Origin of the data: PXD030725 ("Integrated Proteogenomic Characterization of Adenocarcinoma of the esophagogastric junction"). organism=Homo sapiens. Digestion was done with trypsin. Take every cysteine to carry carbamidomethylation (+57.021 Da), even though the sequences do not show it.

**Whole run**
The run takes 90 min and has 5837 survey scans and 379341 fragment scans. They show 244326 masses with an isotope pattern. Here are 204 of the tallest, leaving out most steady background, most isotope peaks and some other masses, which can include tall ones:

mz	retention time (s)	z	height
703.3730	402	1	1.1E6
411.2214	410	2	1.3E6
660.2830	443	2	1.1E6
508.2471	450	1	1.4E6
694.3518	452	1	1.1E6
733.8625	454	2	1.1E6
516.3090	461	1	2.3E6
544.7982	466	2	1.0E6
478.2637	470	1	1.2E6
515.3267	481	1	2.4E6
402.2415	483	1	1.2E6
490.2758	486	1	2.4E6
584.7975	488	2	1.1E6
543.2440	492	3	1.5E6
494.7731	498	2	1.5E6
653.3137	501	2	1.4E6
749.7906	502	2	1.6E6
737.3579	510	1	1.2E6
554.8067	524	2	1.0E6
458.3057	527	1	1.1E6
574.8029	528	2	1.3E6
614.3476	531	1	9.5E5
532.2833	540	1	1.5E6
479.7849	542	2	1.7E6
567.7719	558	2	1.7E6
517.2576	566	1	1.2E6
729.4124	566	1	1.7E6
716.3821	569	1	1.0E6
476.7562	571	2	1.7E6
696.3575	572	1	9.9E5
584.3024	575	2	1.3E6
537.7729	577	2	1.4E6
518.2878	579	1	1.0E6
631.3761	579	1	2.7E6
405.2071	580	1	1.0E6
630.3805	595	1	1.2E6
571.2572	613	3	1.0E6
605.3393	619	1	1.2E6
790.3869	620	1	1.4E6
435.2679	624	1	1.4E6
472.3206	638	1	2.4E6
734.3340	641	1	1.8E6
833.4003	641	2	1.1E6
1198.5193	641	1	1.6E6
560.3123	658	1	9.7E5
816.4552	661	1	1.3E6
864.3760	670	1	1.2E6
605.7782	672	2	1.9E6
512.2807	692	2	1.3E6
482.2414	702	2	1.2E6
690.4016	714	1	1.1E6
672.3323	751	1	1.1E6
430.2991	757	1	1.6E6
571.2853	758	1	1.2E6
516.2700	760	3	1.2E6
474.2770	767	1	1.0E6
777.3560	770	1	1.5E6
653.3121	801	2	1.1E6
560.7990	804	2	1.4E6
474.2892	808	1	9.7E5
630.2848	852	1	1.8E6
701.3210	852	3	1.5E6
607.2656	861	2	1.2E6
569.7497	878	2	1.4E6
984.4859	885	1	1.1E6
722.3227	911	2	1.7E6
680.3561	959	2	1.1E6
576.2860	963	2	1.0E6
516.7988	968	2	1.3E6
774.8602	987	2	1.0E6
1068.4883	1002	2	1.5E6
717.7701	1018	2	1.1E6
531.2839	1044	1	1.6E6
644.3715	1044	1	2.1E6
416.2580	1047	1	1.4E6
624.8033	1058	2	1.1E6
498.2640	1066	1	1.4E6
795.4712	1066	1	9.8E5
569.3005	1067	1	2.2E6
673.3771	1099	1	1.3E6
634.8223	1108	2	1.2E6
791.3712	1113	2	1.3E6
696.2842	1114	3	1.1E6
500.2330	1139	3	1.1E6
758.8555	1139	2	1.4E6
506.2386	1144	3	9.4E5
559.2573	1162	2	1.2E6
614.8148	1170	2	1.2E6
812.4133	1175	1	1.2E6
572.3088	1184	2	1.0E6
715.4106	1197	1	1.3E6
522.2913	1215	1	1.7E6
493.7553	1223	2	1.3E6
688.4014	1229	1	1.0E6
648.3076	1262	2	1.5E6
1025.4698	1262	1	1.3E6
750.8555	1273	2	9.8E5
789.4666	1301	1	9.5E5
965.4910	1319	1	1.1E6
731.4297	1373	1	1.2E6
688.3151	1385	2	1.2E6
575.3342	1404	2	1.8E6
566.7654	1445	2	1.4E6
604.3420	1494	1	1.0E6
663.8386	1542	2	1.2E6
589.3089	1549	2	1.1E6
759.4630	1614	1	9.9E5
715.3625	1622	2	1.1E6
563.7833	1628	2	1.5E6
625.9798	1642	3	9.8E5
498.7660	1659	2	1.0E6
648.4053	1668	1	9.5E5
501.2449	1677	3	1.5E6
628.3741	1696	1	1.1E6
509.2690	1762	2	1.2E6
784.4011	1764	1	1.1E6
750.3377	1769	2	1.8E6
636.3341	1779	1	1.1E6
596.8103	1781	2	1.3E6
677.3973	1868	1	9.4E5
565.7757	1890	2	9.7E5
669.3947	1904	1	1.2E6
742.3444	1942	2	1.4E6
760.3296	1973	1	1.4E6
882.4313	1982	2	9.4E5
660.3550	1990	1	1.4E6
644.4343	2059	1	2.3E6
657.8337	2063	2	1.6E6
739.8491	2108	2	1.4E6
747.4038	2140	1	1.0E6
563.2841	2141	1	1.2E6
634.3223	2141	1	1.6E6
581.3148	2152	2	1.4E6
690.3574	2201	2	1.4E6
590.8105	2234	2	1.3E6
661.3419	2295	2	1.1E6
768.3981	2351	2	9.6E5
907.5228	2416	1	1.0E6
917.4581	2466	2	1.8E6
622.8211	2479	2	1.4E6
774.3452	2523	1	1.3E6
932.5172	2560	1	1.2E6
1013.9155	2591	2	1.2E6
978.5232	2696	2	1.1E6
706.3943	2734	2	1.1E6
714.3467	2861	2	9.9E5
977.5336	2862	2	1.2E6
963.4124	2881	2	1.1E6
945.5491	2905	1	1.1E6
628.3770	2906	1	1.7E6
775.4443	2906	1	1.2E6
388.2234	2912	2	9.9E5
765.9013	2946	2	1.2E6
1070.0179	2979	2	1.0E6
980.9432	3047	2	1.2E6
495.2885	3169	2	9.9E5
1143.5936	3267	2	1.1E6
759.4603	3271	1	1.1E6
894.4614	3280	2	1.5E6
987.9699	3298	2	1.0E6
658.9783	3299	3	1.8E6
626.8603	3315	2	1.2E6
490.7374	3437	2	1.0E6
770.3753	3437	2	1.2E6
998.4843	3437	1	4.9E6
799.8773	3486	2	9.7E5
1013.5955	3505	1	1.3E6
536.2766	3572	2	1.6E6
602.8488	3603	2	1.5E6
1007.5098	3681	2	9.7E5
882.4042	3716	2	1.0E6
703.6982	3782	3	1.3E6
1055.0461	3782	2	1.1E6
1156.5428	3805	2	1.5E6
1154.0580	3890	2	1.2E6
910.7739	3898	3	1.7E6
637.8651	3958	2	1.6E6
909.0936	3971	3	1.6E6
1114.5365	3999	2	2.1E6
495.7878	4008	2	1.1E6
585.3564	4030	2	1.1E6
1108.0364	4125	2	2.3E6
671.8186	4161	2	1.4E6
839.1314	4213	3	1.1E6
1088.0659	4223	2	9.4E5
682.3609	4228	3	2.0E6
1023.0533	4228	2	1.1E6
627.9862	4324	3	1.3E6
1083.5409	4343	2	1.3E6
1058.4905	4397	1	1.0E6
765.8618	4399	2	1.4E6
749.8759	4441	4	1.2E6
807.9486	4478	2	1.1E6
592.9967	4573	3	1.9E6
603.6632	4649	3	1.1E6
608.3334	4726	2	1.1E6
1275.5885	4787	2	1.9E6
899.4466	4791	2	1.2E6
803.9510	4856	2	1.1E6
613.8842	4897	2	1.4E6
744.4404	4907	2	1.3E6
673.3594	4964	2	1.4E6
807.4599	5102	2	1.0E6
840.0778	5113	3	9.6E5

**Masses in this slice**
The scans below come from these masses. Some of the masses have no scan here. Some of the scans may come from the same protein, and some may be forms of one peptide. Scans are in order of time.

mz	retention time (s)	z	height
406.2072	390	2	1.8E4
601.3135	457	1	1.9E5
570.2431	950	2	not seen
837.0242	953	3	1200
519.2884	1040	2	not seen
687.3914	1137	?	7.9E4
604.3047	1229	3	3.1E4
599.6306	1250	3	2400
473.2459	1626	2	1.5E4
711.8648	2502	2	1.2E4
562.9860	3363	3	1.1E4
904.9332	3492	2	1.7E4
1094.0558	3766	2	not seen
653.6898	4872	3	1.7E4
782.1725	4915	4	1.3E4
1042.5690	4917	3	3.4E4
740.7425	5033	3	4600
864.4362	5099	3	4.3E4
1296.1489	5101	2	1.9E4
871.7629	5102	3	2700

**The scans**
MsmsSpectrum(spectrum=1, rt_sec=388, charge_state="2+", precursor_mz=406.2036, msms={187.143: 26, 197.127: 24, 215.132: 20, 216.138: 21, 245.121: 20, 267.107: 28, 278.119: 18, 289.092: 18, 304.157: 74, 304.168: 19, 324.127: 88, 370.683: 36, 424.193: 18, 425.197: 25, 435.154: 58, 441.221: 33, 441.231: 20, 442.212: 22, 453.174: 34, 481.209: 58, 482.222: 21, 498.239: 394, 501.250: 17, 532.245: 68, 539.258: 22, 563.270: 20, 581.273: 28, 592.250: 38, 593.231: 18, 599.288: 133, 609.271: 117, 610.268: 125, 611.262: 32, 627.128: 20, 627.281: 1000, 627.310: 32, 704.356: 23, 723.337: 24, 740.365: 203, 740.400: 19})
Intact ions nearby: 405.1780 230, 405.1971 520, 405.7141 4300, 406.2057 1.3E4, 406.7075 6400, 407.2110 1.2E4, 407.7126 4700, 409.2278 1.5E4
Interpreted peaks:
267.107  internal-HE
304.157  y2
324.127  internal-EGH
370.683  y6^2
424.193  y3-NH3
441.221  y3
481.209  y4-NH3
498.239  y4
609.271  y5-H2O
610.268  y5-NH3
627.281  y5
723.337  y6-NH3
740.365  y6
Interpretation: ALEGHER
Estimated confidence: confident
Protein: E3 ubiquitin-protein ligase synoviolin (SYVN1, Q86TM6)

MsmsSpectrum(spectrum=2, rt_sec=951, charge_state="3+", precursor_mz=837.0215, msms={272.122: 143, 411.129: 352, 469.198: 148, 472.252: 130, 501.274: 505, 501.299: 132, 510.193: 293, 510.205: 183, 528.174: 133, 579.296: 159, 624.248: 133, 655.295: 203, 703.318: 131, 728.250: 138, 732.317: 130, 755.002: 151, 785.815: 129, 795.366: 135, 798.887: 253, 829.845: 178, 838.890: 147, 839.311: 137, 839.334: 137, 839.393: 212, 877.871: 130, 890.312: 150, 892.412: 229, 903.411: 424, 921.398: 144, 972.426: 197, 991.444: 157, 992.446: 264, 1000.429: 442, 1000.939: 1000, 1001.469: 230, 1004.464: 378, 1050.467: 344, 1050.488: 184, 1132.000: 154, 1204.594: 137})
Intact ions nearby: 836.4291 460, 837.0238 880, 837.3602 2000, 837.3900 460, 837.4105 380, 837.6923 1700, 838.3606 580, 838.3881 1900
Interpreted peaks:
411.129  b3
472.252  y8^2
510.205  b4
798.887  y14^2
991.444  y18-H2O^2
1000.429  y18^2
1000.939  y18^2 iso1
Interpretation: CSYVGCGESQVDHSTIHSQETK
Estimated confidence: possible
Protein: Ubiquitin carboxyl-terminal hydrolase 33 (USP33, Q8TEY7), if the peptide is right

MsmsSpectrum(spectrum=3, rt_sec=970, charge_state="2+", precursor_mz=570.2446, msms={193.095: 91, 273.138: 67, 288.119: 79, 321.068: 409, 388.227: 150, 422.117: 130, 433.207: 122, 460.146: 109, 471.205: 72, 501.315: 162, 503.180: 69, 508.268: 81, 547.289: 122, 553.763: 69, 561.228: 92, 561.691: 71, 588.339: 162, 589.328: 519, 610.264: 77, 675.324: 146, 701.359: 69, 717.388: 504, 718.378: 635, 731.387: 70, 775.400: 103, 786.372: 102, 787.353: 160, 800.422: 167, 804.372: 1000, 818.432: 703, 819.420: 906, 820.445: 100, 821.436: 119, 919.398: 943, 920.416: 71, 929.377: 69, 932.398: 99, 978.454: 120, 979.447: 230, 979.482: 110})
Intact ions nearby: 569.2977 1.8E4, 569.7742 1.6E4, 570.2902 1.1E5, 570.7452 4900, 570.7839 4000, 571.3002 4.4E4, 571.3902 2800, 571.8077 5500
Interpreted peaks: no ion series assigned
Interpretation: none found

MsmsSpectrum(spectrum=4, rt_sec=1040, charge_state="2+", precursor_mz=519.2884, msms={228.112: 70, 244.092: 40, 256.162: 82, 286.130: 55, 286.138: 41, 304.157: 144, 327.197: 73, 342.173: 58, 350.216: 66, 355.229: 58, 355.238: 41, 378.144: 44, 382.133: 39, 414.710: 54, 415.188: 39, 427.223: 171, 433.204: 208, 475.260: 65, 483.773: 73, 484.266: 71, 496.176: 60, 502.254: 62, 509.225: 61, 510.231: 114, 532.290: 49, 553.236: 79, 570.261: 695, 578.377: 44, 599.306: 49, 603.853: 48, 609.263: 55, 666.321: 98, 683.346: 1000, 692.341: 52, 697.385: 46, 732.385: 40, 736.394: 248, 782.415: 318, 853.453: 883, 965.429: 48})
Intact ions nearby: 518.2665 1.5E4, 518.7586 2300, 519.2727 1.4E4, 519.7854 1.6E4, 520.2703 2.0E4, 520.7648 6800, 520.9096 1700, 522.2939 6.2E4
Interpreted peaks:
256.162  b3
304.157  y2
342.173  y5^2
350.216  internal-VLH
355.238  b4
415.188  y3-H2O
427.223  y7^2
433.204  y3
475.260  y8-NH3^2
483.773  y8^2
553.236  y4-NH3
570.261  y4
666.321  y5-NH3
683.346  y5
782.415  y6
853.453  y7
Interpretation: AIAVLHEER
Estimated confidence: confident
Protein: Immediate early response 3-interacting protein 1 (IER3IP1, Q9Y5U9)

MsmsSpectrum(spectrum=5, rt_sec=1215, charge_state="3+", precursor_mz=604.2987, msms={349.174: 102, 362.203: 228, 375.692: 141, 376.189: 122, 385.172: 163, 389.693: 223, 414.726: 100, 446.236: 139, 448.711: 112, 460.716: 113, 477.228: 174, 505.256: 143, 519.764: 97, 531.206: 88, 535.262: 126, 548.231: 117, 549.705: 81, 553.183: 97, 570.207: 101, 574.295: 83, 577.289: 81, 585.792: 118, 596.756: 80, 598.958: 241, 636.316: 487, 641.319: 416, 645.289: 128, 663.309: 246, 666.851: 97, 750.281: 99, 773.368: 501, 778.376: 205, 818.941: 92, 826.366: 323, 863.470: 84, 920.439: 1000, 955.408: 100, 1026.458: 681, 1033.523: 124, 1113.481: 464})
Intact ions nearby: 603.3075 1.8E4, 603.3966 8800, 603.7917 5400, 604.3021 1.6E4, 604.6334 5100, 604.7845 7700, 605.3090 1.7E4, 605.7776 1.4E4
Interpreted peaks:
389.693  b6^2
446.236  b7^2
460.716  y7^2
519.764  b8^2
535.262  y4
577.289  y9-NH3^2
585.792  y9^2
636.316  y5
641.319  b5
773.368  y6
778.376  b6
920.439  y7
1033.523  y8
Interpretation: RLPCNHIFHTSCLR
Estimated confidence: probable
Protein: E3 ubiquitin-protein ligase synoviolin (SYVN1, Q86TM6)

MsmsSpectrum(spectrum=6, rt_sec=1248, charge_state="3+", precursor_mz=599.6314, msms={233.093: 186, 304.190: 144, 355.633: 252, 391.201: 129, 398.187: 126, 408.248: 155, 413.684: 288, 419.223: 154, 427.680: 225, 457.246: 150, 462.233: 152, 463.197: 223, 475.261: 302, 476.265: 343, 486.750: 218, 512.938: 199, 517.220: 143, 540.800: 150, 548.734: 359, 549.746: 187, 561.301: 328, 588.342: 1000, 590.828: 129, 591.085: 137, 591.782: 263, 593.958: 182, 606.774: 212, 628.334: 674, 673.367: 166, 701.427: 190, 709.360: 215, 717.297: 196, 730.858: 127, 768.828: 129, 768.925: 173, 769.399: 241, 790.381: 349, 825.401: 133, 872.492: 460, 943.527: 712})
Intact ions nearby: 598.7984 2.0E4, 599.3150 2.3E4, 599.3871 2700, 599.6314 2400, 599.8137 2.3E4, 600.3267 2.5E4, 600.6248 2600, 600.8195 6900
Interpreted peaks:
233.093  a2
427.680  b7^2
457.246  y4-H2O
463.197  b8^2
475.261  y4
512.938  y14^3
540.800  y10^2
548.734  b10^2
588.342  y5
593.958  p-NH3^3
701.427  y6
717.297  b6
872.492  y8
943.527  y9
Interpretation: MEGHYVHAGNIIATQR
Estimated confidence: probable
Protein: Large ribosomal subunit protein bL27m (MRPL27, Q9P0M9)

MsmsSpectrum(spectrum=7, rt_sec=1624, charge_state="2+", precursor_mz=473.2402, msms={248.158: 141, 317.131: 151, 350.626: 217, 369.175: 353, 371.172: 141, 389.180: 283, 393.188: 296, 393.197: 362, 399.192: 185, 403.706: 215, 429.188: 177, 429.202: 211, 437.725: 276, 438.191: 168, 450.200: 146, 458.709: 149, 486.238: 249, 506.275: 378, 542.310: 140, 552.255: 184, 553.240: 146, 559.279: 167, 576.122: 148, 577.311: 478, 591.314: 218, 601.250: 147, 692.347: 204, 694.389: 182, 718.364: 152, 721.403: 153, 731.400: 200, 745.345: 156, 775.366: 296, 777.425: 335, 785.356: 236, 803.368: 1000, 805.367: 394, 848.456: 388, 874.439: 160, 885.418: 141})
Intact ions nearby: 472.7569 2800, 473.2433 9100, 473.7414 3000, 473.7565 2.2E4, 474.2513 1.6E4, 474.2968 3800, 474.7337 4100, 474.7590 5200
Interpreted peaks:
369.175  b4
393.188  y3
437.725  y8^2
506.275  y4
577.311  y5
692.347  y6
775.366  y7
874.439  y8
Interpretation: AVT[-18.0106]DAIMSR
Estimated confidence: probable
Other possibilities: AVTD[-18.0106]AIMSR (unlikely)
These differ only in where the modification sits.
Protein: E3 ubiquitin-protein ligase synoviolin (SYVN1, Q86TM6)

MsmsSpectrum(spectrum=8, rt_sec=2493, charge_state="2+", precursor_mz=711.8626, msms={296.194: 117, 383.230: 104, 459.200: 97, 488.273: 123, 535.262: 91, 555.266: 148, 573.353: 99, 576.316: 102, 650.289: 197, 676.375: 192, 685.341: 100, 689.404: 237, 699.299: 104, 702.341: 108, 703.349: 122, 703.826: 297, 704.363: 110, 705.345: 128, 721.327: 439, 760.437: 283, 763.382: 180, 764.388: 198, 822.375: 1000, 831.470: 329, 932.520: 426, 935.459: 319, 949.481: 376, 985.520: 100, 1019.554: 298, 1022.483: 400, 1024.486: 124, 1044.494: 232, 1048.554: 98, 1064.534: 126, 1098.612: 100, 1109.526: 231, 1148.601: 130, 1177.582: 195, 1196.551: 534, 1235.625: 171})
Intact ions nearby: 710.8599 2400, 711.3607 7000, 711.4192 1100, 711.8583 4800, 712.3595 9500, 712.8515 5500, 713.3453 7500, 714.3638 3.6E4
Interpreted peaks:
296.194  b3-H2O
383.230  b4-H2O
488.273  b5
535.262  y4
555.266  y10^2
650.289  y5
703.349  p-NH3^2
721.327  y6
822.375  y7
935.459  y8
1022.483  y9
1109.526  y10
1196.551  y11
Interpretation: LLSSSLTADCSLR
Estimated confidence: confident
Protein: N-alpha-acetyltransferase 30 (NAA30, Q147X3)
Likely co-fragmented peptide: STSESTAALGCLVK, 2+, precursor 712.36. Ions: y5 576.316, y6 689.404, y7 760.437, y8 831.470, y9 932.520, y10 1019.554, y11 1148.601, y12 1235.625

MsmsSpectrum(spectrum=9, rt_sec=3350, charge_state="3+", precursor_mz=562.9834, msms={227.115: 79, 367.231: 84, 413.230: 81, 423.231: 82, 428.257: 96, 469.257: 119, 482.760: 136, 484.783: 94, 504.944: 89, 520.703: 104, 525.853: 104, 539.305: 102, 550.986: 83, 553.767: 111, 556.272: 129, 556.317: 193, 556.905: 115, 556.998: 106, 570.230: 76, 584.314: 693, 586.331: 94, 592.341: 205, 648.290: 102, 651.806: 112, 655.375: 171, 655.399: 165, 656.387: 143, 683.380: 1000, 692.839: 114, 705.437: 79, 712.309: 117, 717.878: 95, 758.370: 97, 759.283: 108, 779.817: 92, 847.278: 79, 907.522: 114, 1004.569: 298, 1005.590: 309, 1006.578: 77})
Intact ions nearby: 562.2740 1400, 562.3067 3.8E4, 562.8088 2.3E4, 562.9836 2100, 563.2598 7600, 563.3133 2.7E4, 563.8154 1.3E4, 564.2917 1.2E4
Interpreted peaks:
227.115  b2-NH3
482.760  b10-H2O^2
539.305  b11-H2O^2
556.317  a6
584.314  b6
592.341  y5
683.380  b7
705.437  y6
907.522  y8
1004.569  y9
Interpretation: SRPGSVVPTTLFQGIK
Estimated confidence: probable
Protein: Ubiquitin carboxyl-terminal hydrolase 33 (USP33, Q8TEY7)

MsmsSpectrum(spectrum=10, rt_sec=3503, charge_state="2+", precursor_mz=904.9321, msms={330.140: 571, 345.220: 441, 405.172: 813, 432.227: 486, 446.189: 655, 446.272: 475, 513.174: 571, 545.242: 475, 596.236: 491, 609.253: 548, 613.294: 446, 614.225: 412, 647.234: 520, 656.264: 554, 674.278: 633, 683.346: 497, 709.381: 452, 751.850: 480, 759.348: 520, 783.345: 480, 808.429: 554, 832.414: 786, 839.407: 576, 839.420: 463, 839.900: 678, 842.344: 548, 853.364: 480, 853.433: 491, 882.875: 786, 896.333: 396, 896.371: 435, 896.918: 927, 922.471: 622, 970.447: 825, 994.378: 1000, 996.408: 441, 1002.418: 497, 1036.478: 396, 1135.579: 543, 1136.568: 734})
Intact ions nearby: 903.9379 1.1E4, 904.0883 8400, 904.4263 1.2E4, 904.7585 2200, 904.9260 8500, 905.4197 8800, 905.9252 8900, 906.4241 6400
Interpreted peaks:
345.220  y3
446.272  y4
545.242  b5
656.264  b6-H2O
674.278  b6
839.407  y15^2
1002.418  b9
1135.579  y10
Interpretation: MPTQSEVDNVFDTGLR
Estimated confidence: probable
Protein: Autophagy-related protein 101 (ATG101, Q9BSB4)

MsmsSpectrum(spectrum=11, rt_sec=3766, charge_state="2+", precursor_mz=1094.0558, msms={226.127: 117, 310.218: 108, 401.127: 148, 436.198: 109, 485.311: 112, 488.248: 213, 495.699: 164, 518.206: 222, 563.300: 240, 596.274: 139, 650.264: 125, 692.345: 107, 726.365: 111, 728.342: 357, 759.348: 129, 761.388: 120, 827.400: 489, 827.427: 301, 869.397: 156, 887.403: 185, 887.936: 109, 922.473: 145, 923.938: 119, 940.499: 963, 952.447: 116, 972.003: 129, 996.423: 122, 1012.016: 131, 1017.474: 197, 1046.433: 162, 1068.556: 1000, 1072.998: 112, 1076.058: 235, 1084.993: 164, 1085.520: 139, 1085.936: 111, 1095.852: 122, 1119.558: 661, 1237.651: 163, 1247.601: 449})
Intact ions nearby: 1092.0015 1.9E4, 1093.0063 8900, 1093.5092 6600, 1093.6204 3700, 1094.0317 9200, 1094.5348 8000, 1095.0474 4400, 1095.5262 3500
Interpreted peaks:
518.206  b5
563.300  y5
692.345  y6
728.342  b7
827.427  b8
922.473  b9-H2O
940.499  b9
1068.556  b10
1085.520  p-NH3^2
1119.558  y11
1247.601  y12
Interpretation: EATDTPIVIQPASATETTQLT
Estimated confidence: probable
Protein: DnaJ homolog subfamily C member 5 (DNAJC5, Q9H3Z4)

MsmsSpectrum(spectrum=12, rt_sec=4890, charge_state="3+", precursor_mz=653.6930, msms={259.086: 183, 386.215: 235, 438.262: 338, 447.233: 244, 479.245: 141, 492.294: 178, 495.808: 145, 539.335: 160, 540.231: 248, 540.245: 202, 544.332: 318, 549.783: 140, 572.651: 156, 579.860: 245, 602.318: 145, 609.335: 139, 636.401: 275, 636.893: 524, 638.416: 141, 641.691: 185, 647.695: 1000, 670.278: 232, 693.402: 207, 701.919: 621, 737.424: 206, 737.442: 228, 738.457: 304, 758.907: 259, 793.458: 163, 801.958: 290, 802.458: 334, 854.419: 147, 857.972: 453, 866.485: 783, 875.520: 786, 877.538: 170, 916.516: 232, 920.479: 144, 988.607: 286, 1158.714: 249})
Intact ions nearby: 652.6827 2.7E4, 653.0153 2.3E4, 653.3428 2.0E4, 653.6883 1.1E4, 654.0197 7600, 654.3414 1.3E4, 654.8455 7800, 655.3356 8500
Interpreted peaks:
438.262  y7^2
540.231  b5-NH3
544.332  y9^2
579.860  y10^2
602.318  b11-H2O^2
636.401  y11^2
647.695  p-H2O^3
670.278  b6-H2O
693.402  y12-NH3^2
701.919  y12^2
737.442  y13^2
738.457  y6
758.907  b14-H2O^2
793.458  y14-NH3^2
801.958  y14^2
802.458  y14^2 iso1
854.419  b8-H2O
857.972  y15-NH3^2
866.485  y15^2
875.520  y7
988.607  y8
1158.714  y10
Interpretation: QVEEAMLAVLHTVLLHR
Estimated confidence: confident
Protein: Autophagy-related protein 101 (ATG101, Q9BSB4)

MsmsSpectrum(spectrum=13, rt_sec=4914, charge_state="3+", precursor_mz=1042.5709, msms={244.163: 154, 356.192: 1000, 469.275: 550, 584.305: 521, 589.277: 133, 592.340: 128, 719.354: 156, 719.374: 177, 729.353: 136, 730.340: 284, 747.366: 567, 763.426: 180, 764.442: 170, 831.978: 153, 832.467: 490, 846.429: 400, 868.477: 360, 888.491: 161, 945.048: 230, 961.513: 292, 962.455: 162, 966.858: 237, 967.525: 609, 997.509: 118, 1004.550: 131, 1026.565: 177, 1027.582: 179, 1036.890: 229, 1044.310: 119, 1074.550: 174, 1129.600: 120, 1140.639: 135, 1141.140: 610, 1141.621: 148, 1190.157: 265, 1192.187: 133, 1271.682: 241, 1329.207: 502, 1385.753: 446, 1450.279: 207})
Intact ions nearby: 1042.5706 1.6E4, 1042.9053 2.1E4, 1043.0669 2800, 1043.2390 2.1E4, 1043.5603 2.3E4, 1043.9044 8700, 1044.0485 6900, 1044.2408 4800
Interpreted peaks:
244.163  y2
356.192  b3
469.275  b4
584.305  b5
729.353  b6-H2O
730.340  b6-NH3
747.366  b6
763.426  y14^2
831.978  y15^2
846.429  b7
868.477  y8
888.491  y16^2
945.048  y17^2
966.858  y25^3
1004.550  y26^3
1026.565  y18^2
1036.890  p-NH3^3
1074.550  b9
1129.600  b19^2
1140.639  y20^2
1190.157  y21^2
1271.682  y22^2
1329.207  y23^2
1385.753  y24^2
Interpretation: NLQLDYVDLYLIHFPVSVKPGEEVIPK
Estimated confidence: probable
Protein: Aldo-keto reductase family 1 member C1 (AKR1C1, Q04828) (or a close relative)

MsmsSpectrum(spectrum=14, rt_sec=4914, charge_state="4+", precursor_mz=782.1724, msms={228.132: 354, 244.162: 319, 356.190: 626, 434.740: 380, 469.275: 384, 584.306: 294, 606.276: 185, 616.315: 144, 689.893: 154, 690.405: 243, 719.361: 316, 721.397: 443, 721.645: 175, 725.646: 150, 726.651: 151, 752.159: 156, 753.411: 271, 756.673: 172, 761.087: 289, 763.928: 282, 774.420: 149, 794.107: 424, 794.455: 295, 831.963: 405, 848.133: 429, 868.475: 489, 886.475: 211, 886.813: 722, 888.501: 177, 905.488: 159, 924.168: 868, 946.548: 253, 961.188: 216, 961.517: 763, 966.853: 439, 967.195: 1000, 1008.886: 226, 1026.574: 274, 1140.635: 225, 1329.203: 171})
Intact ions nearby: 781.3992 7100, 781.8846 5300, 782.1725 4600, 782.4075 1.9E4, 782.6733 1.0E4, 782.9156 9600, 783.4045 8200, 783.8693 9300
Same neutral mass as scan 13, at another charge and at about the same time. Shared peaks include that scan's y2, y8, y15^2, y16^2, y18^2, y20^2, y23^2 and y25^3.
Interpreted peaks:
228.132  b2
244.162  y2
356.190  b3
434.740  y8^2
469.275  b4
584.306  b5
689.893  y13^2
753.411  b19^3
831.963  y15^2
848.133  y22^3
868.475  y8
886.475  y23^3
888.501  y16^2
924.168  y24^3
961.517  b25^3
966.853  y25^3
967.195  y25^3 iso1
1026.574  y18^2
1140.635  y20^2
1329.203  y23^2
Interpretation: NLQLDYVDLYLIHFPVSVKPGEEVIPK
Estimated confidence: probable
Protein: Aldo-keto reductase family 1 member C1 (AKR1C1, Q04828) (or a close relative)

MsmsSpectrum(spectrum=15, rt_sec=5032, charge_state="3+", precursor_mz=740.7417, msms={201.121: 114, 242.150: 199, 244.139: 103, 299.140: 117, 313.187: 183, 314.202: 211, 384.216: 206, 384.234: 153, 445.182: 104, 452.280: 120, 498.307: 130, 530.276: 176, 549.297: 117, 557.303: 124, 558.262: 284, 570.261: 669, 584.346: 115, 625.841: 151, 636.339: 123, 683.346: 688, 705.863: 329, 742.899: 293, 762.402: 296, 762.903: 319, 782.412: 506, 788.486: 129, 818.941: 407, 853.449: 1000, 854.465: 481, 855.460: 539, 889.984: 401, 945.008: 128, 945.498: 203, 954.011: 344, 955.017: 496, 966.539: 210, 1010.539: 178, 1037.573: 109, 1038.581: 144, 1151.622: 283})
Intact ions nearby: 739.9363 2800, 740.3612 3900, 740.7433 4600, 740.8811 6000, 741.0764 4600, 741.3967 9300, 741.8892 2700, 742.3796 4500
Relative to scan 4, the neutral mass is about 1182.64 Da heavier. Recurring here: scan 4's y4, y5, y6 and y7.
Interpreted peaks:
201.121  b2
242.150  internal-LQ
313.187  internal-LQA
314.202  b3
570.261  y4
584.346  b6
625.841  y11^2
636.339  y17^3
683.346  y5
705.863  y12^2
762.402  y13^2
762.903  y13^2 iso1
782.412  y6
818.941  y14^2
853.449  y7
854.465  y15^2
889.984  y16^2
945.008  y17-H2O^2
945.498  y17-NH3^2
954.011  y17^2
966.539  y8
1010.539  y18^2
1037.573  y9
1151.622  y10
Interpretation: SLLQAALLCVNAIAVLHEER
Estimated confidence: confident
Protein: Immediate early response 3-interacting protein 1 (IER3IP1, Q9Y5U9)

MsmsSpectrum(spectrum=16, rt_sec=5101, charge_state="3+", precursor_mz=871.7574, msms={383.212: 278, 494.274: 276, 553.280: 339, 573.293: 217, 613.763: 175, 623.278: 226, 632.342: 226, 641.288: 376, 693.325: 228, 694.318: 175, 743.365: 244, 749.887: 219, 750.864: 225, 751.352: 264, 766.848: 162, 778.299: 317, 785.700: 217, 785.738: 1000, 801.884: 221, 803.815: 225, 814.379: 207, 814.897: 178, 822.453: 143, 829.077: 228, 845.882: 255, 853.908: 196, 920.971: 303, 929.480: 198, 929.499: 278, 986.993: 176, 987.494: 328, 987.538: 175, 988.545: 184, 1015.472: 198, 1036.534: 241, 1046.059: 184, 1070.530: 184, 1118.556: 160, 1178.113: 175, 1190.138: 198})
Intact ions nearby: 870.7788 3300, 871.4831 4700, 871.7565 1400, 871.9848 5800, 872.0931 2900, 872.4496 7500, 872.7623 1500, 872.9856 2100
Interpreted peaks:
623.278  b5-H2O
641.288  b5
778.299  b6
785.738  y21^3
986.993  y18^2
987.494  y18^2 iso1
1036.534  y19^2
1178.113  y21^2
Interpretation: EEPWVDPNSPVLLEDPVLCALAK with a sodium ion in place of a proton (+21.982 Da) (unlocalised)
Estimated confidence: unlikely
Protein: Aldo-keto reductase family 1 member C1 (AKR1C1, Q04828) (or a close relative), if the peptide is right

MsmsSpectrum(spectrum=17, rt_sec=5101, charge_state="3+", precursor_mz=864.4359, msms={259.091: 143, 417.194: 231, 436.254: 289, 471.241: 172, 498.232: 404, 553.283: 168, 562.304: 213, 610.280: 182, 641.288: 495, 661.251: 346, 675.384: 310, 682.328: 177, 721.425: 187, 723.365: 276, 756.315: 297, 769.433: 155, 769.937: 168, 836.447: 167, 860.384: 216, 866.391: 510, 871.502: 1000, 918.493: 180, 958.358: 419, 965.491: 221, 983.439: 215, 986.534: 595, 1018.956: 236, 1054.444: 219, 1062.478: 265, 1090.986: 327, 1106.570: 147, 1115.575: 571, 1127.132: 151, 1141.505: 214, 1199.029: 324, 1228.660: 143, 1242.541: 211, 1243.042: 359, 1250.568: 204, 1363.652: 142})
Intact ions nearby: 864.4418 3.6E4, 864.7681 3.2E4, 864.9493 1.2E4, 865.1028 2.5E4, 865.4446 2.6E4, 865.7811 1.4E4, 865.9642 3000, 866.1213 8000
Interpreted peaks:
259.091  b2
436.254  y8^2
471.241  internal-LLED
498.232  internal-PWVD
562.304  y5
641.288  b5
675.384  y6
756.315  b6
769.433  y14^2
769.937  y14^2 iso1
871.502  y8
918.493  y17^2
986.534  y9
1054.444  b9
1115.575  y10
1228.660  y11
1250.568  b11
1363.652  b12
Interpretation: EEPWVDPNSPVLLEDPVLCALAK
Estimated confidence: confident
Protein: Aldo-keto reductase family 1 member C1 (AKR1C1, Q04828) (or a close relative)

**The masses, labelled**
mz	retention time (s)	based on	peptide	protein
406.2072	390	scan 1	ALEGHER	SYVN1
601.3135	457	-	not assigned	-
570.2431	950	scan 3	not assigned	-
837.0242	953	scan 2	CSYVGCGESQVDHSTIHSQETK (uncertain)	USP33, if the peptide is right
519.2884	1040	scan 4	AIAVLHEER	IER3IP1
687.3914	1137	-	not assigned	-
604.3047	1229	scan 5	RLPCNHIFHTSCLR	SYVN1
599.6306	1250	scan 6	MEGHYVHAGNIIATQR	MRPL27
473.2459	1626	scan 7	AVT[-18.0106]DAIMSR (site uncertain)	SYVN1
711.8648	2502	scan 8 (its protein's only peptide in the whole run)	LLSSSLTADCSLR	NAA30 (rests on one peptide)
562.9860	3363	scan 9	SRPGSVVPTTLFQGIK	USP33
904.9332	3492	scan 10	MPTQSEVDNVFDTGLR	ATG101
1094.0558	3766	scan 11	EATDTPIVIQPASATETTQLT	DNAJC5
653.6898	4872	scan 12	QVEEAMLAVLHTVLLHR	ATG101
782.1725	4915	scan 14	NLQLDYVDLYLIHFPVSVKPGEEVIPK	AKR1C1 (or a close relative)
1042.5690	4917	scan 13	NLQLDYVDLYLIHFPVSVKPGEEVIPK	AKR1C1 (or a close relative)
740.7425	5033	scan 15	SLLQAALLCVNAIAVLHEER	IER3IP1
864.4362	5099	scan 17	EEPWVDPNSPVLLEDPVLCALAK	AKR1C1 (or a close relative)
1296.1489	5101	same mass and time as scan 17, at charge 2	EEPWVDPNSPVLLEDPVLCALAK	AKR1C1 (or a close relative)
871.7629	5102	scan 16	EEPWVDPNSPVLLEDPVLCALAK and a sodium ion in place of a proton (+21.982 Da), position not fixed by the fragments (only a guess)	AKR1C1 (or a close relative), if the peptide is right

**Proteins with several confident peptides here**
- Scans 1, 5 and 7: 3 peptides of E3 ubiquitin-protein ligase synoviolin (SYVN1, Q86TM6). These scans cover residues 258-266, 304-317 and 491-497 of its 617 residues.
- Scans 4 and 15: 2 peptides of Immediate early response 3-interacting protein 1 (IER3IP1, Q9Y5U9). These scans cover residues 7-26 of its 82 residues.
- Scans 10 and 12: 2 peptides of Autophagy-related protein 101 (ATG101, Q9BSB4). These scans cover residues 16-32 and 168-183 of its 218 residues.
- Scans 13, 14 and 17: 2 peptides of Aldo-keto reductase family 1 member C1 (AKR1C1, Q04828). These scans cover residues 105-131 and 224-246 of its 323 residues. Each could also come from a close relative. Scan 16 may belong here too.